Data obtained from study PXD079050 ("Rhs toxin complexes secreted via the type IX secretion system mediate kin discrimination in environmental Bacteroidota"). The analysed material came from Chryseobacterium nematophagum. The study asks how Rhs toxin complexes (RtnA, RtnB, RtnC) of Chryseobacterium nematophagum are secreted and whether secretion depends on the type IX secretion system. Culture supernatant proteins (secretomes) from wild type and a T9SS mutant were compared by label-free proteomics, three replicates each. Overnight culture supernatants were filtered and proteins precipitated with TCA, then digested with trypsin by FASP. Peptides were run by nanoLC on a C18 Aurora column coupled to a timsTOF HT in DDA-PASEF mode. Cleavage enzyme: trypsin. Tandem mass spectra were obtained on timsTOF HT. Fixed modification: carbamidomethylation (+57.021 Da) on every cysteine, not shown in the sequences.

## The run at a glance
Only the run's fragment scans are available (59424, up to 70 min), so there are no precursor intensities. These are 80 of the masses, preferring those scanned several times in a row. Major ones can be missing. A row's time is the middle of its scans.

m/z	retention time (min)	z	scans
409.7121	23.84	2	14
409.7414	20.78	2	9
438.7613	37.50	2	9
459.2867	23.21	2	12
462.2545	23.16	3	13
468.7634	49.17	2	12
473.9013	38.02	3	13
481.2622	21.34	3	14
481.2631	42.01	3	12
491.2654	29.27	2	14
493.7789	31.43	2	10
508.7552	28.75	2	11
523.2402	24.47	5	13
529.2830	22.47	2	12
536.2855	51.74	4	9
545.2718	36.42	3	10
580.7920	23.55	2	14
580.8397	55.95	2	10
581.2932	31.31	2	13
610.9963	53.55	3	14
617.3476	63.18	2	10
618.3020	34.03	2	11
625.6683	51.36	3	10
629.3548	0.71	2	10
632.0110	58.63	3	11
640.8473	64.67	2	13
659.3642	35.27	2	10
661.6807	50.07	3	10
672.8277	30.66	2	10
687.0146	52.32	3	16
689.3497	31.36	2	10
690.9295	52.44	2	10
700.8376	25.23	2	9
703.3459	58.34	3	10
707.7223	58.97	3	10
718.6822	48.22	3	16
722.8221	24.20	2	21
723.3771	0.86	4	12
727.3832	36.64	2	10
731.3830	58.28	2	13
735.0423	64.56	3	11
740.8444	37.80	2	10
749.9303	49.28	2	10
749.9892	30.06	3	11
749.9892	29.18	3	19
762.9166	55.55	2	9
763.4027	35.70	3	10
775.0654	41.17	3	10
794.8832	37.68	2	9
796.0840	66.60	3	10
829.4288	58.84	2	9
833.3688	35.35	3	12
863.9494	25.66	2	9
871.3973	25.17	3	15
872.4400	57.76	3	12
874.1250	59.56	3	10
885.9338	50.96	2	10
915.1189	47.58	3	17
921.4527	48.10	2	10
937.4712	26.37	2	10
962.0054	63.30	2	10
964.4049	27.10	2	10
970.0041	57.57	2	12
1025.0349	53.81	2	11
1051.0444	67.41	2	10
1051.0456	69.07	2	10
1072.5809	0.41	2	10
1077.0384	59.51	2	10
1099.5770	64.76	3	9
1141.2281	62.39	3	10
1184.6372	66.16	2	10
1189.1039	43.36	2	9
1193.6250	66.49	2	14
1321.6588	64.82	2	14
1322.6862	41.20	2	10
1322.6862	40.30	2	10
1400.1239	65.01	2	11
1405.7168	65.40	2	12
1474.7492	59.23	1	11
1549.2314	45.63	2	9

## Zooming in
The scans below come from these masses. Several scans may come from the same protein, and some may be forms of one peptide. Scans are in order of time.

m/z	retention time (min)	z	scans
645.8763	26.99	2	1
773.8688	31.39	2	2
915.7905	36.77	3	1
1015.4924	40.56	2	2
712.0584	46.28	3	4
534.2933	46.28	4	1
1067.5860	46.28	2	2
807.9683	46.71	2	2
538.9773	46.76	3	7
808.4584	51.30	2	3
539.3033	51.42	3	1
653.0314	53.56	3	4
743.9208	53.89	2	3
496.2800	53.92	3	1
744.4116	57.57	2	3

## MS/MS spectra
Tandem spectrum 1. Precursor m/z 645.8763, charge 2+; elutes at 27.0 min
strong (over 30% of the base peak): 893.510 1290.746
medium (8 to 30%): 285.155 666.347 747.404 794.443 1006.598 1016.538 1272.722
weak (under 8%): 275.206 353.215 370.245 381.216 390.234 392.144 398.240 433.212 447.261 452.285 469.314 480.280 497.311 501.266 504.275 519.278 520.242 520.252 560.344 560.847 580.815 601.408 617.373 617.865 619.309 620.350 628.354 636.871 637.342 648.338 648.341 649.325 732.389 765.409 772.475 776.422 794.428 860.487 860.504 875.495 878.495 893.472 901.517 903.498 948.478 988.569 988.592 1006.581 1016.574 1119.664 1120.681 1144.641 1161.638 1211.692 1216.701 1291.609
Peptide: GNLIVKFEDKK
Certainty: secure, 99%
Other contenders: nothing close
Source protein: peptidylprolyl isomerase (D1632_09790, A0A3M7LFE4)
Marked peaks: 275.206 (y2), 285.155 (b3), 370.245 (a4), 381.216 (b4-NH3), 390.234 (y3), 392.144 (int. FED), 398.240 (b4), 447.261 (y7++), 469.314 (a5), 480.280 (b5-NH3), 497.311 (b5), 501.266 (y4-H2O), 519.278 (y4), 520.242 (int. KFED), 560.344 (y9++), 617.373 (y10++), 636.871 (parent-H2O++), 648.338 (y5-H2O), 649.325 (y5-NH3), 666.347 (y5), 772.475 (b7), 776.422 (y6-H2O), 794.443 (y6), 875.495 (y7-H2O), 893.510 (y7), 901.517 (b8), 988.592 (y8-H2O), 1006.598 (y8), 1016.538 (b9), 1119.664 (y9), 1144.641 (b10), 1216.701 (y10-NH3), 1290.746 (parent)

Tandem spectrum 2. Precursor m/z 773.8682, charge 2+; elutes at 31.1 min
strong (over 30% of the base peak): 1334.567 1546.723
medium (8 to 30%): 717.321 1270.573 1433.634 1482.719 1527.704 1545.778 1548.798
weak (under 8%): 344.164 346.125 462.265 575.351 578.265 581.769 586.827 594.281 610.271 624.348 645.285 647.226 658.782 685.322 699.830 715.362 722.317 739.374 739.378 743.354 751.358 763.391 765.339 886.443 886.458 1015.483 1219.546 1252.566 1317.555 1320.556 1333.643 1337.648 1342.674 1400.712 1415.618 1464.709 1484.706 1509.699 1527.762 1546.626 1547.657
Peptide: LVS[+27.9949]GM[+15.9949]EFDSSFKR
Certainty: probable, 90%
Other contenders: nothing close
Source protein: a variant or close relative of peptidylprolyl isomerase (D1632_09790, A0A3M7LFE4)
Marked peaks: 581.769 (y9++), 610.271 (y10++), 624.348 (y5), 658.782 (y11-H2O++), 685.322 (y12-CH4SO++), 717.321 (y12++), 739.374 (y6), 886.443 (y7), 1015.483 (y8), 1219.546 (y10), 1270.573 (y11-CH4SO), 1317.555 (y11-NH3), 1334.567 (y11), 1415.618 (y12-H2O), 1433.634 (y12), 1546.723 (parent)

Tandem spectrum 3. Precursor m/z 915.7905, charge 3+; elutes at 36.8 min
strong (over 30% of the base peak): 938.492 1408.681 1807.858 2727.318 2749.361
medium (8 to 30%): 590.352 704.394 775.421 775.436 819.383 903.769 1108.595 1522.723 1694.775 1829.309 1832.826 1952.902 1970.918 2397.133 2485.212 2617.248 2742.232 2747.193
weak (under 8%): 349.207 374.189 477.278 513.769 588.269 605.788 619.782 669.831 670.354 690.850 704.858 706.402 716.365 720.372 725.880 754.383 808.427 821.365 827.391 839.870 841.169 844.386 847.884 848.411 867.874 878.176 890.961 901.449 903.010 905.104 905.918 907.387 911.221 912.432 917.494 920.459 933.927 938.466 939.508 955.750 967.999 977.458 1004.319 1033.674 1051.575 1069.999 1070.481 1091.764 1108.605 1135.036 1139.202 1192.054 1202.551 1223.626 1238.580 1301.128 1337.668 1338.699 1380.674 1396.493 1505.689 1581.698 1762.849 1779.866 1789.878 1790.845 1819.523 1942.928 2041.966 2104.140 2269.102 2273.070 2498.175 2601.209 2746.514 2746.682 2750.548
Peptide: KMNVDKETYEGLNDGLYANLQTTK
Certainty: secure, 99%
Other contenders: nothing close
Source protein: peptidylprolyl isomerase (D1632_09790, A0A3M7LFE4)
Marked peaks: 349.207 (y3), 374.189 (b3), 588.269 (b5), 590.352 (y5), 619.782 (b10++), 704.394 (y6), 716.365 (b6), 725.880 (y13++), 754.383 (y14++), 775.436 (y7), 819.383 (b14++), 847.884 (b15++), 938.492 (y8), 977.458 (b17-NH3++), 1051.575 (y9), 1069.999 (b19-NH3++), 1108.595 (y10), 1135.036 (b20++), 1223.626 (y11), 1238.580 (b10), 1337.668 (y12), 1380.674 (a12), 1408.681 (b12), 1505.689 (b13-NH3), 1522.723 (b13), 1694.775 (b15), 1779.866 (a16), 1789.878 (b16-H2O), 1790.845 (b16-NH3), 1807.858 (b16), 1942.928 (a17), 1952.902 (b17-H2O), 1970.918 (b17), 2041.966 (b18), 2269.102 (b20), 2273.070 (y20), 2397.133 (b21), 2498.175 (b22), 2617.248 (y23)

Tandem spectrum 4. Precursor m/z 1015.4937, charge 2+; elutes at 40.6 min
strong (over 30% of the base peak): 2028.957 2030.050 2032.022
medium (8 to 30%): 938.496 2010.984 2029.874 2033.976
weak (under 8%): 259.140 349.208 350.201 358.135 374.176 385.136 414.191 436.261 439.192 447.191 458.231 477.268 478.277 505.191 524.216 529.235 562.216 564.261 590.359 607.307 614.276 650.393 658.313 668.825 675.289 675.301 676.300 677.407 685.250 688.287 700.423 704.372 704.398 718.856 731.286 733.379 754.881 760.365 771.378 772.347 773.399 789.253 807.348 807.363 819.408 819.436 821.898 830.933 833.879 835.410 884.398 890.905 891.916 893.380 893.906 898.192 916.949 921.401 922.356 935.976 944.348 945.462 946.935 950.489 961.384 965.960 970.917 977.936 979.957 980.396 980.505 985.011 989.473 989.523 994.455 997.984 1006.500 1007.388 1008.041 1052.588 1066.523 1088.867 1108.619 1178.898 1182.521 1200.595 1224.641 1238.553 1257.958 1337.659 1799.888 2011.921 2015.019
Compared with scan 3, this peptide measures about 715.38 Da lighter. Recurring here: scan 3's y3, y5, y6, y8, y10 and y12. Shifted by that mass: that scan's b13 to 807.348 (b7 here).
Peptide: ETYEGLNDGLYANLQTTK
Certainty: probable, 90%
Other contenders: nothing close
Source protein: peptidylprolyl isomerase (D1632_09790, A0A3M7LFE4)
Marked peaks: 349.208 (y3), 477.268 (y4), 505.191 (b4-H2O), 562.216 (b5-H2O), 590.359 (y5), 675.301 (b6-H2O), 704.398 (y6), 807.348 (b7), 891.916 (y16-NH3++), 938.496 (y8), 961.384 (b9-H2O), 1006.500 (parent-H2O++), 1108.619 (y10), 1337.659 (y12), 1799.888 (y16)

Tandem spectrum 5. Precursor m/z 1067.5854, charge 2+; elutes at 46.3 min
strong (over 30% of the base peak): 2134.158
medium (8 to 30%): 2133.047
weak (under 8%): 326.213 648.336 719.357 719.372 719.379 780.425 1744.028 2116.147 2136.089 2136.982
Peptide: FEDKKAPVTVANFIGLAEGK
Certainty: uncertain, 60%
Other contenders: nothing close
Source protein: peptidylprolyl isomerase (D1632_09790, A0A3M7LFE4), if the peptide is right
Marked peaks: 648.336 (b5), 719.372 (b6), 2134.158 (parent)

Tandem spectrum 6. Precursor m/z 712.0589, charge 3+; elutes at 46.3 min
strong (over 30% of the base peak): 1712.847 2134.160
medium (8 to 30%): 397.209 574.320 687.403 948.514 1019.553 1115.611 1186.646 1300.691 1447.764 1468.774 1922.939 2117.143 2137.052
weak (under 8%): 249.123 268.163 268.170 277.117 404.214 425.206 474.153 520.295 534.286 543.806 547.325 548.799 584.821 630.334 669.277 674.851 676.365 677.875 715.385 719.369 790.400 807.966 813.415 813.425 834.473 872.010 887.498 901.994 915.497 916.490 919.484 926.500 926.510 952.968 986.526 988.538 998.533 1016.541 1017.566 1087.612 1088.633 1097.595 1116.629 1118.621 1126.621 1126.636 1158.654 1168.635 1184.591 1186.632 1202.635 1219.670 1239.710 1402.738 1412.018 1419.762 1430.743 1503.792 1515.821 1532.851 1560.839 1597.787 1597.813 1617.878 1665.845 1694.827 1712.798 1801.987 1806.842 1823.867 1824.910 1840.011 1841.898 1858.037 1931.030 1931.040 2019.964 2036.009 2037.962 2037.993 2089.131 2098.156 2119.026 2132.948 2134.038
Peptide: FEDKKAPVTVANFIGLAEGK
Certainty: secure, 99%
Other contenders: nothing close
Source protein: peptidylprolyl isomerase (D1632_09790, A0A3M7LFE4)
Marked peaks: 249.123 (a2), 268.163 (int. APV), 277.117 (b2), 404.214 (y4), 574.320 (y6), 584.821 (b11-H2O++), 687.403 (y7), 715.385 (b13-H2O++), 719.369 (b6), 807.966 (y16++), 834.473 (y8), 872.010 (y17++), 887.498 (a8), 915.497 (b8), 948.514 (y9), 998.533 (b9-H2O), 1016.541 (b9), 1019.553 (y10), 1087.612 (a10), 1097.595 (b10-H2O), 1115.611 (b10), 1118.621 (y11), 1158.654 (a11), 1168.635 (b11-H2O), 1186.646 (b11), 1202.635 (y12-NH3), 1219.670 (y12), 1300.691 (b12), 1419.762 (a13), 1430.743 (b13-NH3), 1447.764 (b13), 1532.851 (a14), 1560.839 (b14), 1617.878 (b15), 1801.987 (b17), 1858.037 (y18), 1931.030 (b18), 2134.160 (parent)

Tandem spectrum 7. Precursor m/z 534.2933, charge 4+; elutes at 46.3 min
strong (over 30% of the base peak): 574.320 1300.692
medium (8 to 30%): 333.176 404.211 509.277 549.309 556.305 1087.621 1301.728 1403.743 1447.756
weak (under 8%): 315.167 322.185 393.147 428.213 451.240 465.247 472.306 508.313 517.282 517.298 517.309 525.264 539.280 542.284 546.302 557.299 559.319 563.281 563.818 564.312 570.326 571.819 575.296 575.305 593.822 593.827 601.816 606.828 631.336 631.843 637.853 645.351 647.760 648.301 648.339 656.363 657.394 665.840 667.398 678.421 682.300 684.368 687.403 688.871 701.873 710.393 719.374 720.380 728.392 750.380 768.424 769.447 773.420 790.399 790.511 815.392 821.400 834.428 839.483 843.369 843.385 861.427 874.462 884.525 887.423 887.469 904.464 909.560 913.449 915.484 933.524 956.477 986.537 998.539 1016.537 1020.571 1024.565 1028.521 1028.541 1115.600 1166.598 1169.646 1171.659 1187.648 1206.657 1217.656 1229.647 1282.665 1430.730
Same neutral mass as scan 6, in a different charge state and at about the same time. Shared peaks include scan 6's b8, b9, b10, b12, b13, y4, y6 and y7.
Peptide: FEDKKAPVTVANFIGLAEGK
Certainty: secure, 99%
Other contenders: nothing close
Source protein: peptidylprolyl isomerase (D1632_09790, A0A3M7LFE4)
Marked peaks: 315.167 (y3-H2O), 333.176 (y3), 404.211 (y4), 517.298 (y5), 549.309 (b10-H2O++), 556.305 (y6-H2O), 557.299 (y6-NH3), 574.320 (y6), 593.827 (b11++), 601.816 (y12-NH3++), 648.339 (b5), 687.403 (y7), 719.374 (b6), 915.484 (b8), 998.539 (b9-H2O), 1016.537 (b9), 1087.621 (a10), 1115.600 (b10), 1282.665 (b12-H2O), 1300.692 (b12), 1301.728 (y13-NH3), 1430.730 (b13-NH3), 1447.756 (b13)

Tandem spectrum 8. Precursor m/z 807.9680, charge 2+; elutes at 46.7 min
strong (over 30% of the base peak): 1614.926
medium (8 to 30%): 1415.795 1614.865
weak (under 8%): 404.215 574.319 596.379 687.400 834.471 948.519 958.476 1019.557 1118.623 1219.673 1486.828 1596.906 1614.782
Relative to scan 7, the neutral mass is about 519.22 Da lighter. Shared peaks include scan 7's y4, y6 and y7. Moved by the same mass: that scan's b10 to 596.379 (b6 here).
Peptide: KAPVTVANFIGLAEGK
Certainty: secure, 99%
Other contenders: nothing close
Source protein: peptidylprolyl isomerase (D1632_09790, A0A3M7LFE4)
Marked peaks: 404.215 (y4), 574.319 (y6), 596.379 (b6), 687.400 (y7), 834.471 (y8), 948.519 (y9), 1019.557 (y10), 1118.623 (y11), 1219.673 (y12), 1415.795 (y14), 1486.828 (y15), 1614.926 (parent)

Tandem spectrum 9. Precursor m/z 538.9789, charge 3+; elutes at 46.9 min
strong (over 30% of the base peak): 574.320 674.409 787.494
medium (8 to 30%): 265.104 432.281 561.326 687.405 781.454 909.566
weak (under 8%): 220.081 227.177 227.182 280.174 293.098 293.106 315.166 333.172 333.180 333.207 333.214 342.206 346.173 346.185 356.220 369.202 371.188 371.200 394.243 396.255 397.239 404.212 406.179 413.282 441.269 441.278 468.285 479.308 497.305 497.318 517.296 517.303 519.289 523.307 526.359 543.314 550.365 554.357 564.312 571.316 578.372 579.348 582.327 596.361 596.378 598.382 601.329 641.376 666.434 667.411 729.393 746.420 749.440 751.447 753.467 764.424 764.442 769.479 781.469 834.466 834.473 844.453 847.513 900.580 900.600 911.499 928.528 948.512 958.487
The same neutral mass as scan 8, in a different charge state and at about the same time. Recurring here: that scan's b6, y4, y6, y7, y8 and y9.
Peptide: KAPVTVANFIGLAEGK
Certainty: secure, 99%
Other contenders: nothing close
Source protein: peptidylprolyl isomerase (D1632_09790, A0A3M7LFE4)
Marked peaks: 315.166 (y3-H2O), 333.180 (y3), 396.255 (b4), 404.212 (y4), 497.305 (b5), 517.296 (y5), 574.320 (y6), 578.372 (b6-H2O), 579.348 (b6-NH3), 596.378 (b6), 601.329 (y12-H2O++), 667.411 (b7), 687.405 (y7), 764.424 (b8-NH3), 781.454 (b8), 834.473 (y8), 911.499 (b9-NH3), 928.528 (b9), 948.512 (y9)

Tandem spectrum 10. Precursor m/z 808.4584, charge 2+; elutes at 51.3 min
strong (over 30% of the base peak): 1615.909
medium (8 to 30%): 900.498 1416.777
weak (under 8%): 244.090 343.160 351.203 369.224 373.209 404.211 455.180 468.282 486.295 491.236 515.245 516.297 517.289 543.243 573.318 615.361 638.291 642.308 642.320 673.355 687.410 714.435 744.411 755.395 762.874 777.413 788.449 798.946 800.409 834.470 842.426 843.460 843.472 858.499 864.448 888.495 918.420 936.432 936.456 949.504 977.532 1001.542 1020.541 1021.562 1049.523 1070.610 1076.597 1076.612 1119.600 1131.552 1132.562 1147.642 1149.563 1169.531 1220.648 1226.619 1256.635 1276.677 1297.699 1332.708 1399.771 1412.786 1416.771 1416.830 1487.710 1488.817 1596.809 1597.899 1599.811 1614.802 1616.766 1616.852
Compared with scan 8, this peptide measures about 0.98 Da heavier. The peaks in common include scan 8's y4, y7 and y8. Shifted by that mass: scan 8's y9 to 949.504, y10 to 1020.541, y11 to 1119.600, y12 to 1220.648, y14 to 1416.771.
Peptide: KAPVTVAN[+0.9840]FIGLAEGK
Certainty: probable, 90%
Other contenders: nothing close
Source protein: peptidylprolyl isomerase (D1632_09790, A0A3M7LFE4)
Marked peaks: 404.211 (y4), 517.289 (y5), 687.410 (y7), 744.411 (y15++), 834.470 (y8), 949.504 (y9), 1020.541 (y10), 1119.600 (y11), 1220.648 (y12), 1399.771 (y14-NH3), 1412.786 (b14), 1416.771 (y14), 1615.909 (parent)

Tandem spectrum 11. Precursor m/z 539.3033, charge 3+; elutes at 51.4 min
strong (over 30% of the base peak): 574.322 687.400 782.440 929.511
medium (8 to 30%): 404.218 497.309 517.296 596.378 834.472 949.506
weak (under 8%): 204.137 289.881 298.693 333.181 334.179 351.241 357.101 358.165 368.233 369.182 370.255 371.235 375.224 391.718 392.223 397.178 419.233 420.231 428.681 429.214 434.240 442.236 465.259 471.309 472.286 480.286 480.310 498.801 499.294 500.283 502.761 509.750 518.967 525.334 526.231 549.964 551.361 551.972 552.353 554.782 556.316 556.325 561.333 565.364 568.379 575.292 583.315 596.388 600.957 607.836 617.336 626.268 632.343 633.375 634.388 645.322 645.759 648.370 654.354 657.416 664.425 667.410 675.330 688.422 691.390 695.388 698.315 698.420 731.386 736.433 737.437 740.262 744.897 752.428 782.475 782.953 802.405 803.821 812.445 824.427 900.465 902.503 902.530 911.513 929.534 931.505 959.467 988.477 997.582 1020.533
Same neutral mass as scan 10, in a different charge state and at about the same time. Shared peaks include scan 10's y4, y5, y7, y8, y9 and y10.
Peptide: KAPVTVAN[+0.9840]FIGLAEGK
Certainty: probable, 90%
Other contenders: nothing close
Source protein: peptidylprolyl isomerase (D1632_09790, A0A3M7LFE4)
Marked peaks: 204.137 (y2), 298.693 (b6++), 333.181 (y3), 391.718 (b8++), 404.218 (y4), 465.259 (b9++), 480.286 (b5-NH3), 497.309 (b5), 499.294 (y5-H2O), 517.296 (y5), 556.316 (y6-H2O), 568.379 (a6), 574.322 (y6), 596.378 (b6), 633.375 (b13-H2O++), 667.410 (b7), 687.400 (y7), 782.440 (b8), 834.472 (y8), 911.513 (b9-H2O), 929.511 (b9), 931.505 (y9-H2O), 949.506 (y9), 1020.533 (y10)

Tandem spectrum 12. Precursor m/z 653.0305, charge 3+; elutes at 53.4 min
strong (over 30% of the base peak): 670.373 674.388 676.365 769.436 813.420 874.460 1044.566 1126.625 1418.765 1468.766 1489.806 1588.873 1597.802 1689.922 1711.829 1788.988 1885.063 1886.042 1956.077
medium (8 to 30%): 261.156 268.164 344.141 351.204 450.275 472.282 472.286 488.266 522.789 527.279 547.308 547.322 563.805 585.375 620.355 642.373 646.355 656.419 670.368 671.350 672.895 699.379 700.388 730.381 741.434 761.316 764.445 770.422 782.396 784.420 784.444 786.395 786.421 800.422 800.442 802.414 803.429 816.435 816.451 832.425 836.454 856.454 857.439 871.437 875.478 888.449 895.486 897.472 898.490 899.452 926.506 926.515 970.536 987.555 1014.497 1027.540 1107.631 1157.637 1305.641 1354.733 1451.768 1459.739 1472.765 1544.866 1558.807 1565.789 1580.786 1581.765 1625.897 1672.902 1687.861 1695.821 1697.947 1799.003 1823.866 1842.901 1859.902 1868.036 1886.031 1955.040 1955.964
Peptide: APVTVANFIGLAEGKIDNK
Certainty: secure, 99%
Other contenders: nothing close
Source protein: peptidylprolyl isomerase (D1632_09790, A0A3M7LFE4)
Marked peaks: 261.156 (y2), 268.164 (b3), 351.204 (b4-H2O), 450.275 (b5-H2O), 522.789 (y10++), 674.388 (y6), 786.395 (y7-NH3), 786.421 (y15-NH3++), 800.422 (b8), 803.429 (y7), 836.454 (y16-H2O++), 856.454 (y8-H2O), 857.439 (y8-NH3), 874.460 (y8), 897.472 (b18-NH3++), 970.536 (b10), 987.555 (y9), 1027.540 (y10-NH3), 1044.566 (y10), 1418.765 (y13), 1472.765 (y14-NH3), 1489.806 (y14), 1588.873 (y15), 1672.902 (y16-NH3), 1689.922 (y16), 1788.988 (y17), 1868.036 (y18-H2O), 1886.042 (y18)

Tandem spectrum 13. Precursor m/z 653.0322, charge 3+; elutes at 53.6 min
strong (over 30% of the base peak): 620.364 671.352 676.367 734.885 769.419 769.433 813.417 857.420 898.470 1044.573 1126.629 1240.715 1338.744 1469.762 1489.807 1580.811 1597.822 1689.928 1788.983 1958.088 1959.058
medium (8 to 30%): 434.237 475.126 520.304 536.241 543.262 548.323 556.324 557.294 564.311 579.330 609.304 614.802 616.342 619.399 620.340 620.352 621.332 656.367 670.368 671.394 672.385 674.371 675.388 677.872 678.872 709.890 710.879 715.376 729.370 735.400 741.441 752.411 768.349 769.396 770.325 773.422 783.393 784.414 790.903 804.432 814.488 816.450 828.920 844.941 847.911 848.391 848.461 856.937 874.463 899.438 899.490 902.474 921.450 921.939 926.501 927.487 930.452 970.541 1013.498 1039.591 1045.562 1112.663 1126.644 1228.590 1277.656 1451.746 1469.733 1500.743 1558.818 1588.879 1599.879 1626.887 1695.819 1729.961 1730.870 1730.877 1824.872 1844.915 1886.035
Same precursor as scan 12 and at about the same time. Recurring here: scan 12's b10, y8, y10, y14, y15, y16, y17 and y18.
Peptide: APVTVANFIGLAEGKIDNK
Certainty: secure, 99%
Other contenders: nothing close
Source protein: peptidylprolyl isomerase (D1632_09790, A0A3M7LFE4)
Marked peaks: 579.330 (y11++), 656.367 (y6-H2O), 709.890 (y13++), 874.463 (y8), 970.541 (b10), 1044.573 (y10), 1489.807 (y14), 1588.879 (y15), 1689.928 (y16), 1788.983 (y17), 1886.035 (y18)

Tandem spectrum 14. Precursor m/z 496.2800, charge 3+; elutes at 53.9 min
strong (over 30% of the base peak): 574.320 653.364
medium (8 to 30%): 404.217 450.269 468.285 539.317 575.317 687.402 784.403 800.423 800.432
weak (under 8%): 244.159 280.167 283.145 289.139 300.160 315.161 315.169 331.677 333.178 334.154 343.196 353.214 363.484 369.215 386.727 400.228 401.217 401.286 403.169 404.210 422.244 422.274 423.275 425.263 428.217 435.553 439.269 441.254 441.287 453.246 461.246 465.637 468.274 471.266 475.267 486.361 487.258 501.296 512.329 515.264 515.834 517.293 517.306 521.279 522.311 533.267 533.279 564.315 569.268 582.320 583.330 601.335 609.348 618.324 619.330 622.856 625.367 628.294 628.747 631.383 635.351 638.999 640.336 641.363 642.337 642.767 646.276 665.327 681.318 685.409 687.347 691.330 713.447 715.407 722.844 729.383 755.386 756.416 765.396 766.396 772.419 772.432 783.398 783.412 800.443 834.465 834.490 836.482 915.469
Against scan 9, this peptide measures about 128.10 Da lighter. The peaks in common include scan 9's y3, y4, y5, y6, y7 and y8. Moved by the same mass: scan 9's b5 to 369.215 (b4 here), b6 to 468.285 (b5 here), b7 to 539.317 (b6 here), b8 to 653.364 (b7 here), b9 to 800.432 (b8 here).
Peptide: APVTVANFIGLAEGK
Certainty: secure, 99%
Other contenders: nothing close
Source protein: peptidylprolyl isomerase (D1632_09790, A0A3M7LFE4)
Marked peaks: 315.169 (y3-H2O), 333.178 (y3), 369.215 (b4), 404.217 (y4), 450.269 (b5-H2O), 468.285 (b5), 517.293 (y5), 539.317 (b6), 574.320 (y6), 601.335 (y12-H2O++), 625.367 (a7), 635.351 (b7-H2O), 653.364 (b7), 687.402 (y7), 772.432 (a8), 783.398 (b8-NH3), 800.432 (b8), 834.465 (y8)

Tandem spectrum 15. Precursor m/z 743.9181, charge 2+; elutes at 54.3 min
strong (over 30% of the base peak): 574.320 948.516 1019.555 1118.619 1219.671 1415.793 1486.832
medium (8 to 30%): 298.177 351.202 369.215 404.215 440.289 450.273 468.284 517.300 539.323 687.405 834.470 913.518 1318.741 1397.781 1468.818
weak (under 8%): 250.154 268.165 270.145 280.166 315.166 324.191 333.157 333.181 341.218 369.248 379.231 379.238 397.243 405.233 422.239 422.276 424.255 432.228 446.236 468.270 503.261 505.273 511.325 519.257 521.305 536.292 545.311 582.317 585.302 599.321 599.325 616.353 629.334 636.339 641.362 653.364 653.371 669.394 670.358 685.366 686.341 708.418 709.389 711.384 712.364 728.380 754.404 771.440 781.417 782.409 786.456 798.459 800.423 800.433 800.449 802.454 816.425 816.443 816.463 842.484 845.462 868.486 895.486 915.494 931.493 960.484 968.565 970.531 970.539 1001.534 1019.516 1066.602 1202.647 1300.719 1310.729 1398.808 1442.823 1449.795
Same neutral mass as scan 14, at another charge and at about the same time. Recurring here: that scan's b7, b8, y3, y4, y5, y6, y7 and y8.
Peptide: APVTVANFIGLAEGK
Certainty: secure, 99%
Other contenders: nothing close
Source protein: peptidylprolyl isomerase (D1632_09790, A0A3M7LFE4)
Marked peaks: 250.154 (b3-H2O), 268.165 (b3), 280.166 (int. PVT-H2O), 298.177 (int. PVT), 315.166 (y3-H2O), 333.157 (int. ANF), 333.181 (y3), 341.218 (a4), 351.202 (b4-H2O), 369.215 (b4), 397.243 (int. PVTV), 404.215 (y4), 432.228 (int. VANF), 440.289 (a5), 450.273 (b5-H2O), 468.284 (b5), 511.325 (a6), 517.300 (y5), 521.305 (b6-H2O), 539.323 (b6), 574.320 (y6), 636.339 (b7-NH3), 653.364 (b7), 669.394 (y7-H2O), 687.405 (y7), 800.433 (b8), 816.463 (y8-H2O), 834.470 (y8), 913.518 (b9), 931.493 (y9-NH3), 948.516 (y9), 970.539 (b10), 1019.555 (y10), 1066.602 (b11-NH3), 1118.619 (y11), 1202.647 (y12-NH3), 1219.671 (y12), 1300.719 (y13-H2O), 1318.741 (y13), 1397.781 (y14-H2O), 1415.793 (y14), 1486.832 (parent)

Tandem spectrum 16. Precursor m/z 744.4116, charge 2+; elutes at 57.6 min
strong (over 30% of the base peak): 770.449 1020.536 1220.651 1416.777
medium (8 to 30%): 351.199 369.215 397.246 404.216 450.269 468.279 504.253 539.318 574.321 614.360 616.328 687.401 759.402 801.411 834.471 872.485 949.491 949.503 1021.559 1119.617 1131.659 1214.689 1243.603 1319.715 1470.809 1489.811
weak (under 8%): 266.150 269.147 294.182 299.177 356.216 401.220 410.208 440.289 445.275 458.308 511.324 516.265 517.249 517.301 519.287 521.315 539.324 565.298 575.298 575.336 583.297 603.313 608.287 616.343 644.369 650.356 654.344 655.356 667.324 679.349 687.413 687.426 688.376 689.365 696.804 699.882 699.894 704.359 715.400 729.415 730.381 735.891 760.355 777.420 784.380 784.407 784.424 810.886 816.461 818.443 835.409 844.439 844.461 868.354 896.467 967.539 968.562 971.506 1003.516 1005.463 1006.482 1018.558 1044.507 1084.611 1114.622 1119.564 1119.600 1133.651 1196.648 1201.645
Against scan 15, this peptide measures about 0.99 Da heavier. Recurring here: that scan's b4, b5, b6, y4, y5, y6, y7 and y8. Moved by the same mass: scan 15's b7 to 654.344, b8 to 801.411, b10 to 971.506, y9 to 949.503, y10 to 1020.536.
Peptide: APVTVAN[+0.9840]FIGLAEGK
Certainty: secure, 99%
Other contenders: nothing close
Source protein: peptidylprolyl isomerase (D1632_09790, A0A3M7LFE4)
Marked peaks: 351.199 (b4-H2O), 369.215 (b4), 397.246 (int. PVTV), 404.216 (y4), 440.289 (a5), 450.269 (b5-H2O), 468.279 (b5), 511.324 (a6), 517.301 (y5), 521.315 (b6-H2O), 539.318 (b6), 574.321 (y6), 654.344 (b7), 687.401 (y7), 699.882 (y14-H2O++), 735.891 (parent-NH3++), 784.380 (b8-NH3), 801.411 (b8), 816.461 (y8-H2O), 834.471 (y8), 949.503 (y9), 971.506 (b10), 1003.516 (y10-NH3), 1020.536 (y10), 1084.611 (b11), 1119.600 (y11), 1220.651 (y12), 1319.715 (y13), 1416.777 (y14)

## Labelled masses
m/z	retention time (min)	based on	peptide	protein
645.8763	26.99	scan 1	GNLIVKFEDKK	peptidylprolyl isomerase (A0A3M7LFE4)
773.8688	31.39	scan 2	LVS[+27.9949]GM[+15.9949]EFDSSFKR	a variant or close relative of peptidylprolyl isomerase (A0A3M7LFE4)
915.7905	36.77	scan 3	KMNVDKETYEGLNDGLYANLQTTK	peptidylprolyl isomerase (A0A3M7LFE4)
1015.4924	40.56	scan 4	ETYEGLNDGLYANLQTTK	peptidylprolyl isomerase (A0A3M7LFE4)
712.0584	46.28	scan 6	FEDKKAPVTVANFIGLAEGK	peptidylprolyl isomerase (A0A3M7LFE4)
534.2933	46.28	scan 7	FEDKKAPVTVANFIGLAEGK	peptidylprolyl isomerase (A0A3M7LFE4)
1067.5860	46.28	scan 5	FEDKKAPVTVANFIGLAEGK (uncertain)	peptidylprolyl isomerase (A0A3M7LFE4), if the peptide is right
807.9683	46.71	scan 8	KAPVTVANFIGLAEGK	peptidylprolyl isomerase (A0A3M7LFE4)
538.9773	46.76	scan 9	KAPVTVANFIGLAEGK	peptidylprolyl isomerase (A0A3M7LFE4)
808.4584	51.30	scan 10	KAPVTVAN[+0.9840]FIGLAEGK	peptidylprolyl isomerase (A0A3M7LFE4)
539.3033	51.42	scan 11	KAPVTVAN[+0.9840]FIGLAEGK	peptidylprolyl isomerase (A0A3M7LFE4)
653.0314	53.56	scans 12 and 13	APVTVANFIGLAEGKIDNK	peptidylprolyl isomerase (A0A3M7LFE4)
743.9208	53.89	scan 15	APVTVANFIGLAEGK	peptidylprolyl isomerase (A0A3M7LFE4)
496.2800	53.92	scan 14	APVTVANFIGLAEGK	peptidylprolyl isomerase (A0A3M7LFE4)
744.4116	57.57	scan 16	APVTVAN[+0.9840]FIGLAEGK	peptidylprolyl isomerase (A0A3M7LFE4)

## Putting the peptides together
- Scans 1, 2, 3, 4, 6, 7, 8, 9, 10, 11, 12, 13, 14, 15 and 16: 8 peptides of peptidylprolyl isomerase (D1632_09790, A0A3M7LFE4) or of its close relatives. Scan 5 may belong here too.